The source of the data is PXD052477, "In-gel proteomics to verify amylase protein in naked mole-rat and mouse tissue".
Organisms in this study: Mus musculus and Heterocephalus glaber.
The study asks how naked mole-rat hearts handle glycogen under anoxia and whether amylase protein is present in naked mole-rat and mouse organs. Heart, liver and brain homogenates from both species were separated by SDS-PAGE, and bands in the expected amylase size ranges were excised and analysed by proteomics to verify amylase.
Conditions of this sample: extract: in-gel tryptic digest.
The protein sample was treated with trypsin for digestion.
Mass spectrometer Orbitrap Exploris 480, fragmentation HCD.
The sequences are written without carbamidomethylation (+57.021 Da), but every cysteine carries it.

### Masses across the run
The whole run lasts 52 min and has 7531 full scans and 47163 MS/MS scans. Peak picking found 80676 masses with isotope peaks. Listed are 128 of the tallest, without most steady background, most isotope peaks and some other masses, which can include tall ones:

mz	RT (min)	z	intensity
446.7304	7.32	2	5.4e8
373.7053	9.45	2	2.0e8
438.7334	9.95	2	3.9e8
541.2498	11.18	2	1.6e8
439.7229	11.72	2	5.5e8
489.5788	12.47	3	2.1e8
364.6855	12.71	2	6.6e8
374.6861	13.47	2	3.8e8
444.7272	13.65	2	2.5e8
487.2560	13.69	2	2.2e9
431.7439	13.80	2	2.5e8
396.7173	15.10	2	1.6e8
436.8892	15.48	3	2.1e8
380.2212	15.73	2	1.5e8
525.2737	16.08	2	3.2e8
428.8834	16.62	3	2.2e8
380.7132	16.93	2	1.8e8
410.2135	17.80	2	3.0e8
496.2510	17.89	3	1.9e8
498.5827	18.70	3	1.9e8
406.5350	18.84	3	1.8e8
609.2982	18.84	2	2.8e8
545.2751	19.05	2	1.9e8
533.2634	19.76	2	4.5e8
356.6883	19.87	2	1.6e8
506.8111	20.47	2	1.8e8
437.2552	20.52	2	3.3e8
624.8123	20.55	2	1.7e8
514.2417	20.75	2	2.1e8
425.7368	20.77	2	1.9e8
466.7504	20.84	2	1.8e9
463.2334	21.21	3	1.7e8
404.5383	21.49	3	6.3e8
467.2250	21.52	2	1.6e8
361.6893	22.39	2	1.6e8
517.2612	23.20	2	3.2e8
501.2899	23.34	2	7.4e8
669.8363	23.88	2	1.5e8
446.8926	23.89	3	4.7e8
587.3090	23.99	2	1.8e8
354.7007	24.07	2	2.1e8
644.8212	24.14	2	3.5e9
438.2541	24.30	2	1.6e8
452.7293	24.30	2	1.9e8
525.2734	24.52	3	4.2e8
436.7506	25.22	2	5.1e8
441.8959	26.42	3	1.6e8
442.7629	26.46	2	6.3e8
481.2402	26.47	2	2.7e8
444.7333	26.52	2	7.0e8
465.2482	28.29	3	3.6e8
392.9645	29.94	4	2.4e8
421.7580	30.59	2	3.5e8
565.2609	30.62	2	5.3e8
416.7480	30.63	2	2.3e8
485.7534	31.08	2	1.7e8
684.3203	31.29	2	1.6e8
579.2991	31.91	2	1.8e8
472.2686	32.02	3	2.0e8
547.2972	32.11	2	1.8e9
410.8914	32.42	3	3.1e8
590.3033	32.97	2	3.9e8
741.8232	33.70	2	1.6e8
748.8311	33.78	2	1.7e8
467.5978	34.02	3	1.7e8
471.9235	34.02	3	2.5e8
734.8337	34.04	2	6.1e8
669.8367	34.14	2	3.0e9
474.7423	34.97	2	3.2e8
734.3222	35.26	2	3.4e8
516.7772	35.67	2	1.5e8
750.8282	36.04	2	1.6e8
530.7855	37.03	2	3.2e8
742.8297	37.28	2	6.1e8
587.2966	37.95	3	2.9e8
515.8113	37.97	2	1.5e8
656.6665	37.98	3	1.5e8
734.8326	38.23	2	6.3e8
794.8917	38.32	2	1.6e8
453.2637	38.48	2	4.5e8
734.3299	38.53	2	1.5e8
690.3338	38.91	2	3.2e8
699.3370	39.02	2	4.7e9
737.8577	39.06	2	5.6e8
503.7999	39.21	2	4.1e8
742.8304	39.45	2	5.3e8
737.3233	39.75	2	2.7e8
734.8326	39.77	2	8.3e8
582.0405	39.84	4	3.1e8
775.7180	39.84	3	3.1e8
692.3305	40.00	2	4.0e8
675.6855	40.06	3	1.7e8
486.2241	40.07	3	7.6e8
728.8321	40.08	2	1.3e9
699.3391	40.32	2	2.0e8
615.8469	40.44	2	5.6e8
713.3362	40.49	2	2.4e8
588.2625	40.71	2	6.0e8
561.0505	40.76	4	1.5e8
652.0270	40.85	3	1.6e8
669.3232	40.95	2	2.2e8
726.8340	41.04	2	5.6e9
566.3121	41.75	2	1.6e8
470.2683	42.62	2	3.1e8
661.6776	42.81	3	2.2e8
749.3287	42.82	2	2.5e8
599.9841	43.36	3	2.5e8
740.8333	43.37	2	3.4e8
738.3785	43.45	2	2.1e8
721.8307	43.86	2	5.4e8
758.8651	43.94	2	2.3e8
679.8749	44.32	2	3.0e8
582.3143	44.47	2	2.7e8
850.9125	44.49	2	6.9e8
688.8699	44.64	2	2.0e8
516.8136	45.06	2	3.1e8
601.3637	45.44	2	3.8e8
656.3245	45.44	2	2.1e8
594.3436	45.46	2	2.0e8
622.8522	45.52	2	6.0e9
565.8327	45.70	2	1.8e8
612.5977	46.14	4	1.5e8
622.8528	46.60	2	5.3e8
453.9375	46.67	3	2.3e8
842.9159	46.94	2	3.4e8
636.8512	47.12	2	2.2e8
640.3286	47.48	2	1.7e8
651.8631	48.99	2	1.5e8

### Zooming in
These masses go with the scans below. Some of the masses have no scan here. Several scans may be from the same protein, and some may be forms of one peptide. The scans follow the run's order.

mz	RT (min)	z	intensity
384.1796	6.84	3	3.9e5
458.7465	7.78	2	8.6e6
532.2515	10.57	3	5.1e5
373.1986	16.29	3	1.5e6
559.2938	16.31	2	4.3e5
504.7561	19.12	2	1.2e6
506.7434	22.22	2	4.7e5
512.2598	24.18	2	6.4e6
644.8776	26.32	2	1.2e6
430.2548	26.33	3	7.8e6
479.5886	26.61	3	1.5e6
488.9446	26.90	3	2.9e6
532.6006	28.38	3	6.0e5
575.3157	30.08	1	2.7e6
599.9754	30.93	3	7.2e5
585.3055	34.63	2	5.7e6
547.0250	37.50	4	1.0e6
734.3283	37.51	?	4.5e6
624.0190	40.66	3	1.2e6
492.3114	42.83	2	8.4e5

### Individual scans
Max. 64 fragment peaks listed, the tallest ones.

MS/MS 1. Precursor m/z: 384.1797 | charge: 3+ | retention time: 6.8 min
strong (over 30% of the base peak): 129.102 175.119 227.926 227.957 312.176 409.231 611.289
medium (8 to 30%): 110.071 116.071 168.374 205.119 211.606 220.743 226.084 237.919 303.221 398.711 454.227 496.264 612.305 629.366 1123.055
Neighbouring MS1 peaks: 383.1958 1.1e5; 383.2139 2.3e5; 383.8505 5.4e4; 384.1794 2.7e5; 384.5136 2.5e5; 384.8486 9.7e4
Top hit: (pyro)-QNEGKDSPHR
ID confidence: high
Protein: Delta(14)-sterol reductase LBR (Lbr, A0AAX6Q712, Heterocephalus glaber)
Fragment assignments: 110.071: Imm-H; 175.119: y1; 205.119: y3 2+; 226.084: b2; 312.176: y2; 398.711: y7 2+; 409.231: y3; 454.227: y8-H2O 2+; 496.264: y4; 611.289: y5

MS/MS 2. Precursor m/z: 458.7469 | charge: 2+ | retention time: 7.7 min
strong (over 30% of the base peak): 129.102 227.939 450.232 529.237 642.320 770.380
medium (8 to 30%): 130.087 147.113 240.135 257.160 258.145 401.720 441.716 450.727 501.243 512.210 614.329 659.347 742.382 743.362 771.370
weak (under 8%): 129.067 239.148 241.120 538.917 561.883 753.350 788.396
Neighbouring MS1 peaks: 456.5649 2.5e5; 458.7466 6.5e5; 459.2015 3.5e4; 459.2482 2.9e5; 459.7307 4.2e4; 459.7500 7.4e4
Top hit: KEQQQQK
ID confidence: medium
Protein: Eukaryotic translation initiation factor 3 subunit J (EIF3J, G5C829, Heterocephalus glaber), if the peptide is right
Fragment assignments: 129.102: y1-H2O; 130.087: y1-NH3; 147.113: y1; 240.135: b2-H2O; 241.120: b2-NH3; 257.160: y2-H2O; 258.145: b2; 450.232: parent-NH3 2+; 614.329: a5; 642.320: b5; 659.347: y5; 742.382: a6; 753.350: b6-NH3; 770.380: b6; 771.370: y6-NH3; 788.396: y6

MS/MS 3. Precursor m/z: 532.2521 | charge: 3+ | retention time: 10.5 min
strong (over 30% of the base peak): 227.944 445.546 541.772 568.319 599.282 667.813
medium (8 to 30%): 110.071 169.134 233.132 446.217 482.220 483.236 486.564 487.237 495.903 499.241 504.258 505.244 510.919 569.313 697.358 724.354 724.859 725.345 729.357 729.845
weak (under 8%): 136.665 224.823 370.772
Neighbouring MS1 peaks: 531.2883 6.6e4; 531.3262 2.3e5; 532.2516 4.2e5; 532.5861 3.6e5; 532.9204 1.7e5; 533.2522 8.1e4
Top hit: M(ox)LHDNRDEPAQPR
ID confidence: high
Protein: PDZ and LIM domain protein 3 (PDLIM3, G5B2W2, Heterocephalus glaber)
Fragment assignments: 110.071: Imm-H; 233.132: a2; 445.546: y11 3+; 483.236: y12 3+; 510.919: parent-CH4SO 3+; 541.772: y9 2+; 568.319: y5; 599.282: y10 2+; 667.813: y11 2+; 697.358: y6; 724.354: y12 2+; 724.859: y12 2+ 13C

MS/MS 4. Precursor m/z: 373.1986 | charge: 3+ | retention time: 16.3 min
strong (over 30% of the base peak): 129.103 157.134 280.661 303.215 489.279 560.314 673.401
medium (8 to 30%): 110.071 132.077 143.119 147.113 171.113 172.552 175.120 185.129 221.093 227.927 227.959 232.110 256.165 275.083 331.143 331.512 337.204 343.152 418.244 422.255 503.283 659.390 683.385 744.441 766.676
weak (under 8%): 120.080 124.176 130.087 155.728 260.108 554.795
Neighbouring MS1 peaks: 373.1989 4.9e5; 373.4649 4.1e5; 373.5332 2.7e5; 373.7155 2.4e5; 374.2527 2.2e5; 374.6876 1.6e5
Top hit: NCVAIAADKR
ID confidence: high
Protein: Proteasome subunit beta (GW7_13065, G5BK63, Heterocephalus glaber)
Fragment assignments: 143.119: int. VA-CO; 157.134: int. AI-CO; 171.113: int. VA; 175.120: y1; 185.129: int. AI; 232.110: int. CV-CO; 256.165: int. AIA; 260.108: int. CV; 275.083: b2; 280.661: y5 2+; 303.215: y2; 331.143: int. CVA; 337.204: y6 2+; 418.244: y3; 422.255: y8 2+; 489.279: y4; 560.314: y5; 673.401: y6; 744.441: y7

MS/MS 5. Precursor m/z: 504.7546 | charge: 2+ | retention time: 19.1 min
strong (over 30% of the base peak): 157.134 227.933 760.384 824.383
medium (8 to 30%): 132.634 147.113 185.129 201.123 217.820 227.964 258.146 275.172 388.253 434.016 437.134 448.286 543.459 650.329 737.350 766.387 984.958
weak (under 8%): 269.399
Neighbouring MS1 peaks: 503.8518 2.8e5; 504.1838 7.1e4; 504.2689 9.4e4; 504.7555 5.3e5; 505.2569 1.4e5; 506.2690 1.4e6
Top hit: ALSSM(ox)DLQK
ID confidence: high
Protein: Charged multivesicular body protein 1a (GW7_12425, G5API1, Heterocephalus glaber)
Fragment assignments: 147.113: y1; 157.134: a2; 185.129: b2; 201.123: int. LS; 258.146: y2-NH3; 275.172: y2; 388.253: y3; 437.134: int. SSM(ox)D; 737.350: y6; 760.384: y7-CH4SO; 824.383: y7

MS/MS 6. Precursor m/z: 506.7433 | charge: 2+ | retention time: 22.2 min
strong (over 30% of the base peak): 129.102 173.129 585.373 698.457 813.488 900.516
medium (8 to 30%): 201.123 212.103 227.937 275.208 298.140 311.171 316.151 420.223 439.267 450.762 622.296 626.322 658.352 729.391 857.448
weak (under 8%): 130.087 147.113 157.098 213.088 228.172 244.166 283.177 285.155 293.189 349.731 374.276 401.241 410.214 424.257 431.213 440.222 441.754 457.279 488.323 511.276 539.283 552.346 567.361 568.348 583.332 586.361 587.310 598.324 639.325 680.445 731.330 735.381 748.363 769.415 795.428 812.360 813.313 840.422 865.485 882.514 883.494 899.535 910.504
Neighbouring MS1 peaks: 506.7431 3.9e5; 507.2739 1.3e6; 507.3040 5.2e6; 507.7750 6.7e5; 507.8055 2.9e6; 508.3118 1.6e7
Top hit: no peptide assigned

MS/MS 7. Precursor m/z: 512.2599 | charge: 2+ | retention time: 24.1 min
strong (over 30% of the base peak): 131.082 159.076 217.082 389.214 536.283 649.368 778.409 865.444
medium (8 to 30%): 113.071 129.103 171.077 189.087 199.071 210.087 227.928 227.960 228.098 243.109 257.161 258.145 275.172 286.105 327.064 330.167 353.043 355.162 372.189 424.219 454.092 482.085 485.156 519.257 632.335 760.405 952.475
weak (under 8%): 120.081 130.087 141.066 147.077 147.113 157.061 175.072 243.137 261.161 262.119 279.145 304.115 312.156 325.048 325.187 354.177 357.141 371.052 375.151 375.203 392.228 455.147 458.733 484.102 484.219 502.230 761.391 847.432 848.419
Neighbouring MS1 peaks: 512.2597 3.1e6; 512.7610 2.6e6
Top hit: ASSELFNQK
ID confidence: high
Protein: Hydroxymethylglutaryl-CoA synthase, cytoplasmic (Hmgcs1, Q8JZK9, Mus musculus)
Fragment assignments: 120.081: Imm-F; 129.103: y1-H2O; 130.087: y1-NH3; 131.082: a2; 141.066: b2-H2O; 147.077: int. SS-CO; 147.113: y1; 157.061: int. SS-H2O; 159.076: b2; 175.072: int. SS; 189.087: int. SE-CO; 199.071: int. SE-H2O; 217.082: int. SE; 228.098: b3-H2O; 243.109: int. NQ; 243.137: int. EL; 257.161: y2-H2O; 258.145: y2-NH3; 261.161: int. LF; 262.119: int. FN; 275.172: y2; 286.105: int. SSE-H2O; 304.115: int. SSE; 312.156: int. SEL-H2O; 325.187: y5 2+; 330.167: int. SEL; 357.141: b4-H2O; 372.189: y3-NH3; 375.151: b4; 375.203: int. LFN; 389.214: y3; 424.219: y7-H2O 2+; 519.257: y4-NH3; 536.283: y4; 632.335: y5-NH3; 649.368: y5; 760.405: y6-H2O; 761.391: y6-NH3; 778.409: y6; 847.432: y7-H2O; 848.419: y7-NH3; 865.444: y7; 952.475: y8

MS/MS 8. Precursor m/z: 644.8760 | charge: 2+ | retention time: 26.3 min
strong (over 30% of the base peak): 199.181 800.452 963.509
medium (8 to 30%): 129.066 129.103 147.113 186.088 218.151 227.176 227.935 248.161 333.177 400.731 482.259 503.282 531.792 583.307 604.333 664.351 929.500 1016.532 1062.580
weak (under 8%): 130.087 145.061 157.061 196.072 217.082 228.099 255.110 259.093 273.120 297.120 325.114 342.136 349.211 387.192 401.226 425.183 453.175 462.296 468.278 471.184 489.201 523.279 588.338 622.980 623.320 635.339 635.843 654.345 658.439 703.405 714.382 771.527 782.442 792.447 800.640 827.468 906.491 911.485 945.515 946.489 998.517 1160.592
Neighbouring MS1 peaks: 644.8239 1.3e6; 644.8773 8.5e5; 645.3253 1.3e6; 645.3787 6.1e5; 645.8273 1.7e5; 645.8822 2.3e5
Top hit: LLVGNKSDLTTK
ID confidence: high
Protein: Ras-related protein Rab-1B (Rab1b, Q9D1G1, Mus musculus)
Fragment assignments: 129.103: y1-H2O; 130.087: y1-NH3; 147.113: y1; 199.181: a2; 227.176: b2; 248.161: y2; 349.211: y3; 462.296: y4; 482.259: y9 2+; 523.279: y10-NH3 2+; 531.792: y10 2+; 588.338: y11 2+; 664.351: y6; 792.447: y7; 827.468: b8; 906.491: y8; 945.515: y9-H2O; 946.489: y9-NH3; 963.509: y9; 1062.580: y10

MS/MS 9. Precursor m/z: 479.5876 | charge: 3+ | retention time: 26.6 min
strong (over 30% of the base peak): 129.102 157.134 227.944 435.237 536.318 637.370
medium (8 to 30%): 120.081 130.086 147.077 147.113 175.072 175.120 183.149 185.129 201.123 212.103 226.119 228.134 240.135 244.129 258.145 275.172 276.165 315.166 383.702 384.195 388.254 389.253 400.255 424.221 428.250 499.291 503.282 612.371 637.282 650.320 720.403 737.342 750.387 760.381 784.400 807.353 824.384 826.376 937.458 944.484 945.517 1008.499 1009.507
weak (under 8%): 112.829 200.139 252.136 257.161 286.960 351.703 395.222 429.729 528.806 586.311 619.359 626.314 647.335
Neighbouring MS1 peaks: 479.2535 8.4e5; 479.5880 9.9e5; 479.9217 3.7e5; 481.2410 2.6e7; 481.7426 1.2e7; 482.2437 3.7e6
Top hit: ALDKALSSM(ox)DLQK via the M+1 peak
ID confidence: high
Protein: Charged multivesicular body protein 1a (GW7_12425, G5API1, Heterocephalus glaber)
Fragment assignments: 129.102: y1-H2O; 130.086: y1-NH3; 147.113: y1; 157.134: a2; 185.129: b2; 257.161: y2-H2O; 258.145: y2-NH3; 275.172: y2; 315.166: int. DKA; 388.254: y3; 400.255: a4; 428.250: b4; 499.291: b5; 503.282: y4; 612.371: b6; 626.314: y11 2+; 650.320: y5; 737.342: y6; 760.381: y7-CH4SO; 807.353: y7-NH3; 824.384: y7; 937.458: y8; 1008.499: y9; 1009.507: y9 13C

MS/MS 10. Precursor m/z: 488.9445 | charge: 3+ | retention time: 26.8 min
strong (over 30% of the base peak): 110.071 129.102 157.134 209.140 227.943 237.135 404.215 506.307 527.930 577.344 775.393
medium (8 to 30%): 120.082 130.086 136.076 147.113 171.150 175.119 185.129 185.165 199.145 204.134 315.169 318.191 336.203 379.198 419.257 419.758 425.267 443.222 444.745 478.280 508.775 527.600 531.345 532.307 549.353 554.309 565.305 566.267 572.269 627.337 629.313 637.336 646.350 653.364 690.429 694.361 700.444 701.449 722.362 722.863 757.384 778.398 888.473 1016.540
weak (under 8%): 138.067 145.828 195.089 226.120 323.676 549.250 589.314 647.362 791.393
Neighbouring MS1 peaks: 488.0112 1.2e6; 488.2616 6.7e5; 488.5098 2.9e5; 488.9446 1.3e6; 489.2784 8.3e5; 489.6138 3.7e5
Top hit: HVVLGAIENKAEGK
ID confidence: high
Protein: N-acylglucosamine 2-epimerase (Naa10, A0AAX6SJD5, Heterocephalus glaber)
Fragment assignments: 110.071: Imm-H; 129.102: y1-H2O; 130.086: y1-NH3; 147.113: y1; 157.134: int. AI-CO; 171.150: int. VV-CO; 185.129: int. AI; 199.145: int. VV; 204.134: y2; 209.140: a2; 237.135: b2; 315.169: y3-H2O; 318.191: b3-H2O; 323.676: y6 2+; 336.203: b3; 379.198: y7-H2O 2+; 404.215: y4; 443.222: int. ENKA; 444.745: y8 2+; 506.307: b5; 508.775: y10 2+; 532.307: y5; 549.353: a6; 565.305: y11 2+; 577.344: b6; 629.313: y6-NH3; 646.350: y6; 690.429: b7; 757.384: y7-H2O; 775.393: y7; 888.473: y8; 1016.540: y10

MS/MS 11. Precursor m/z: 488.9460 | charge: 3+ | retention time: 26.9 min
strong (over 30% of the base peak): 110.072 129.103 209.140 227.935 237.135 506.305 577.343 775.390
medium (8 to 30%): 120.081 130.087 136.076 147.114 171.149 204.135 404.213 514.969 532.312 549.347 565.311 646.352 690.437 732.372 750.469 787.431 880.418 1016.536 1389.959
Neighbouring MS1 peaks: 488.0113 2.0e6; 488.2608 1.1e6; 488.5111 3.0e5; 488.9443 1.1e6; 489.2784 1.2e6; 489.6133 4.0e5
The same precursor as scan 10 and at about the same time. The peaks in common include that scan's y1, y2, y4, y5, y6, y7, y10 and y11 2+.
Top hit: HVVLGAIENKAEGK
ID confidence: high
Protein: N-acylglucosamine 2-epimerase (Naa10, A0AAX6SJD5, Heterocephalus glaber)
Fragment assignments: 110.072: Imm-H; 129.103: y1-H2O; 130.087: y1-NH3; 147.114: y1; 204.135: y2; 209.140: a2; 237.135: b2; 404.213: y4; 506.305: b5; 532.312: y5; 549.347: a6; 565.311: y11 2+; 577.343: b6; 646.352: y6; 690.437: b7; 775.390: y7; 1016.536: y10

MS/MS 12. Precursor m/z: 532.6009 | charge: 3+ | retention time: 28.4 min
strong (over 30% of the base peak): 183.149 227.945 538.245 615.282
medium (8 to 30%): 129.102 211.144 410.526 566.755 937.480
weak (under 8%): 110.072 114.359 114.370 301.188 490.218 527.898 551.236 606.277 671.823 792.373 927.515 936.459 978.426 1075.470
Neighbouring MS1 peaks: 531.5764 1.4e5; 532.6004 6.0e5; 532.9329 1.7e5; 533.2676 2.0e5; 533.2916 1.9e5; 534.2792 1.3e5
Top hit: GVPLPGPGEACREEK
ID confidence: fairly high
Protein: N-acylglucosamine 2-epimerase (Naa10, A0AAX6SJD5, Heterocephalus glaber)
Fragment assignments: 129.102: a2; 183.149: int. PL-CO; 211.144: int. PL; 538.245: y9 2+; 566.755: y10 2+; 606.277: y11-H2O 2+; 615.282: y11 2+; 671.823: y12 2+; 792.373: y6; 978.426: y8; 1075.470: y9

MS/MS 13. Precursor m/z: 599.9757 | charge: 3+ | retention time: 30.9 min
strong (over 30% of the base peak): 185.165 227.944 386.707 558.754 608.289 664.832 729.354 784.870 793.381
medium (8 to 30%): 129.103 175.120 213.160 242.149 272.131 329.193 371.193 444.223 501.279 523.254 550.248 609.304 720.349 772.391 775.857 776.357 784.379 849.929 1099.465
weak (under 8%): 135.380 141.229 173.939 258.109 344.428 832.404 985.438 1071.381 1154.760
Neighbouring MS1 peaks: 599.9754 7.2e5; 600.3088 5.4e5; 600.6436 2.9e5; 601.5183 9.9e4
Top hit: VLQELVNDDDRPAGTR
ID confidence: high
Protein: PDZ and LIM domain protein 3 (PDLIM3, G5B2W2, Heterocephalus glaber)
Fragment assignments: 175.120: y1; 185.165: a2; 213.160: b2; 242.149: int. LQ; 258.109: int. QE; 329.193: y6 2+; 371.193: int. LQE; 386.707: y7 2+; 444.223: y8 2+; 501.279: y5; 550.248: y10-NH3 2+; 558.754: y10 2+; 608.289: y11 2+; 664.832: y12 2+; 720.349: y13-H2O 2+; 729.354: y13 2+; 784.379: y14-H2O 2+; 784.870: y14-NH3 2+; 793.381: y14 2+; 849.929: y15 2+; 985.438: y9-NH3; 1099.465: y10-NH3

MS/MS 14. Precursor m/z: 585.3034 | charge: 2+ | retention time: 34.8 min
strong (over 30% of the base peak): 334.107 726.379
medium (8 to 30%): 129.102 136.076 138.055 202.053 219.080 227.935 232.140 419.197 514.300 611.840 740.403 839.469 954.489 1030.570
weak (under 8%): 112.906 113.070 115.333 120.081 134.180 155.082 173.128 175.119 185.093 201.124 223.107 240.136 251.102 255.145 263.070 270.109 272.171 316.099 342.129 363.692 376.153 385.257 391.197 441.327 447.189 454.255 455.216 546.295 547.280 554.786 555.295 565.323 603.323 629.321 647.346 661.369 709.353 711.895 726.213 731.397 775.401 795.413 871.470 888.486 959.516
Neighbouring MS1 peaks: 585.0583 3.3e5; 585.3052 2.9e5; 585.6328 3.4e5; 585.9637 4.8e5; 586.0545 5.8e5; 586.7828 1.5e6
Top hit: no reliable match

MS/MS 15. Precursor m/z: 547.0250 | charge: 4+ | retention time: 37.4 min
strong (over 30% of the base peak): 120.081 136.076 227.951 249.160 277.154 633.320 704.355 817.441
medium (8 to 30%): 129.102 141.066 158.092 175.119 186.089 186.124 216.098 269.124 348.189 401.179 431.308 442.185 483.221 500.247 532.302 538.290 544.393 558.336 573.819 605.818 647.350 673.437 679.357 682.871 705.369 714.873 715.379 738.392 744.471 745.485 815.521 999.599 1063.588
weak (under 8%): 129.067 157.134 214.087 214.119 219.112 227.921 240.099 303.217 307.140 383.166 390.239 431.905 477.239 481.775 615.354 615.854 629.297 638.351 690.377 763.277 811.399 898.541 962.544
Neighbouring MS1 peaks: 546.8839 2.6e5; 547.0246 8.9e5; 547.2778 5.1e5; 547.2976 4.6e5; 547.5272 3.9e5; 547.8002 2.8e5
Top hit: NATNVEQAFM(ox)TM(ox)AAEIKKR
ID confidence: high
Protein: Ras-related protein Rab-1B (Rab1b, Q9D1G1, Mus musculus)
Fragment assignments: 120.081: Imm-F; 158.092: a2; 175.119: y1; 186.089: b2; 269.124: b3-H2O; 303.217: y2; 383.166: b4-H2O; 401.179: b4; 431.308: y3; 481.775: y8 2+; 483.221: b5-NH3; 500.247: b5; 532.302: y9 2+; 544.393: y4; 573.819: y10-CH4SO 2+; 605.818: y10 2+; 629.297: b6; 647.350: y11-CH4SO 2+; 673.437: y5; 679.357: y11 2+; 682.871: y12-CH4SO 2+; 714.873: y12 2+; 715.379: y12 2+ 13C; 744.471: y6; 815.521: y7; 962.544: y8; 999.599: y9-CH4SO; 1063.588: y9

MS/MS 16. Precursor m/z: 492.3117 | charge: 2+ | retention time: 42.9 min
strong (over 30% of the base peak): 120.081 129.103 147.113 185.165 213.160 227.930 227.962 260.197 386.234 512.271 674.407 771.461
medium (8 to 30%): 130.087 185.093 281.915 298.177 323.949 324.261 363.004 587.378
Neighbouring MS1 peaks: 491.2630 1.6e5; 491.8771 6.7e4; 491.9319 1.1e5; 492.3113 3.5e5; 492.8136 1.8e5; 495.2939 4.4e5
Top hit: LVPSLVDIK
ID confidence: fairly high
Protein: Glycine N-acyltransferase-like protein (LOC101712854, A0AAX6QBY7, Heterocephalus glaber)
Fragment assignments: 129.103: y1-H2O; 130.087: y1-NH3; 147.113: y1; 185.093: int. PS; 185.165: a2; 213.160: b2; 260.197: y2; 298.177: int. PSL; 386.234: y7 2+; 512.271: int. PSLVD; 587.378: y5; 674.407: y6; 771.461: y7

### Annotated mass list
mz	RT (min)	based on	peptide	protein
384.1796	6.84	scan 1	(pyro)-QNEGKDSPHR	Lbr
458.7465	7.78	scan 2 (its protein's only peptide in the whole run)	KEQQQQK (uncertain)	EIF3J, if the peptide is right (rests on one peptide)
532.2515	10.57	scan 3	M(ox)LHDNRDEPAQPR	PDLIM3
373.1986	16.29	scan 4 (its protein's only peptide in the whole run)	NCVAIAADKR	Proteasome subunit beta (G5BK63) (rests on one peptide)
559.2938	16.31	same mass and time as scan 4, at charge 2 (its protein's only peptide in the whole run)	NCVAIAADKR	Proteasome subunit beta (G5BK63) (rests on one peptide)
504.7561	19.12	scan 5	ALSSM(ox)DLQK	Charged multivesicular body protein 1a (G5API1)
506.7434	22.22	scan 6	unlabelled	-
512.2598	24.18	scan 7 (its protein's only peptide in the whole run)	ASSELFNQK	Hmgcs1 (rests on one peptide)
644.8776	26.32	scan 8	LLVGNKSDLTTK	Rab1b
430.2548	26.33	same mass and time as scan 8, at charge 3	LLVGNKSDLTTK	Rab1b
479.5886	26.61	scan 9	ALDKALSSM(ox)DLQK via the M+1 peak	Charged multivesicular body protein 1a (G5API1)
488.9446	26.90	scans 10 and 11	HVVLGAIENKAEGK	Naa10
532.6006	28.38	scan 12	GVPLPGPGEACREEK	Naa10
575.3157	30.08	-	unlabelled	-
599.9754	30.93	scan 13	VLQELVNDDDRPAGTR	PDLIM3
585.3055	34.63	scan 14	unlabelled	-
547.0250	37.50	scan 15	NATNVEQAFM(ox)TM(ox)AAEIKKR	Rab1b
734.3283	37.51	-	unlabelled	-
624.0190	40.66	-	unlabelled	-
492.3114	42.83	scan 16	LVPSLVDIK	Glycine N-acyltransferase-like protein (A0AAX6QBY7)

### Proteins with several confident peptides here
- Scans 3 and 13: 2 peptides of PDZ and LIM domain protein 3 (PDLIM3, G5B2W2, Heterocephalus glaber). These scans cover residues 236-248 and 255-270 of its 362 residues.
- Scans 5 and 9: 2 peptides of Charged multivesicular body protein 1a (GW7_12425, G5API1, Heterocephalus glaber). These scans cover residues 95-107 of its 293 residues.
- Scans 8 and 15: 2 peptides of Ras-related protein Rab-1B (Rab1b, Q9D1G1, Mus musculus). These scans cover residues 117-128 and 154-172 of its 201 residues.
- Scans 10, 11 and 12: 2 peptides of N-acylglucosamine 2-epimerase (Naa10, A0AAX6SJD5, Heterocephalus glaber). These scans cover residues 589-617 of its 654 residues.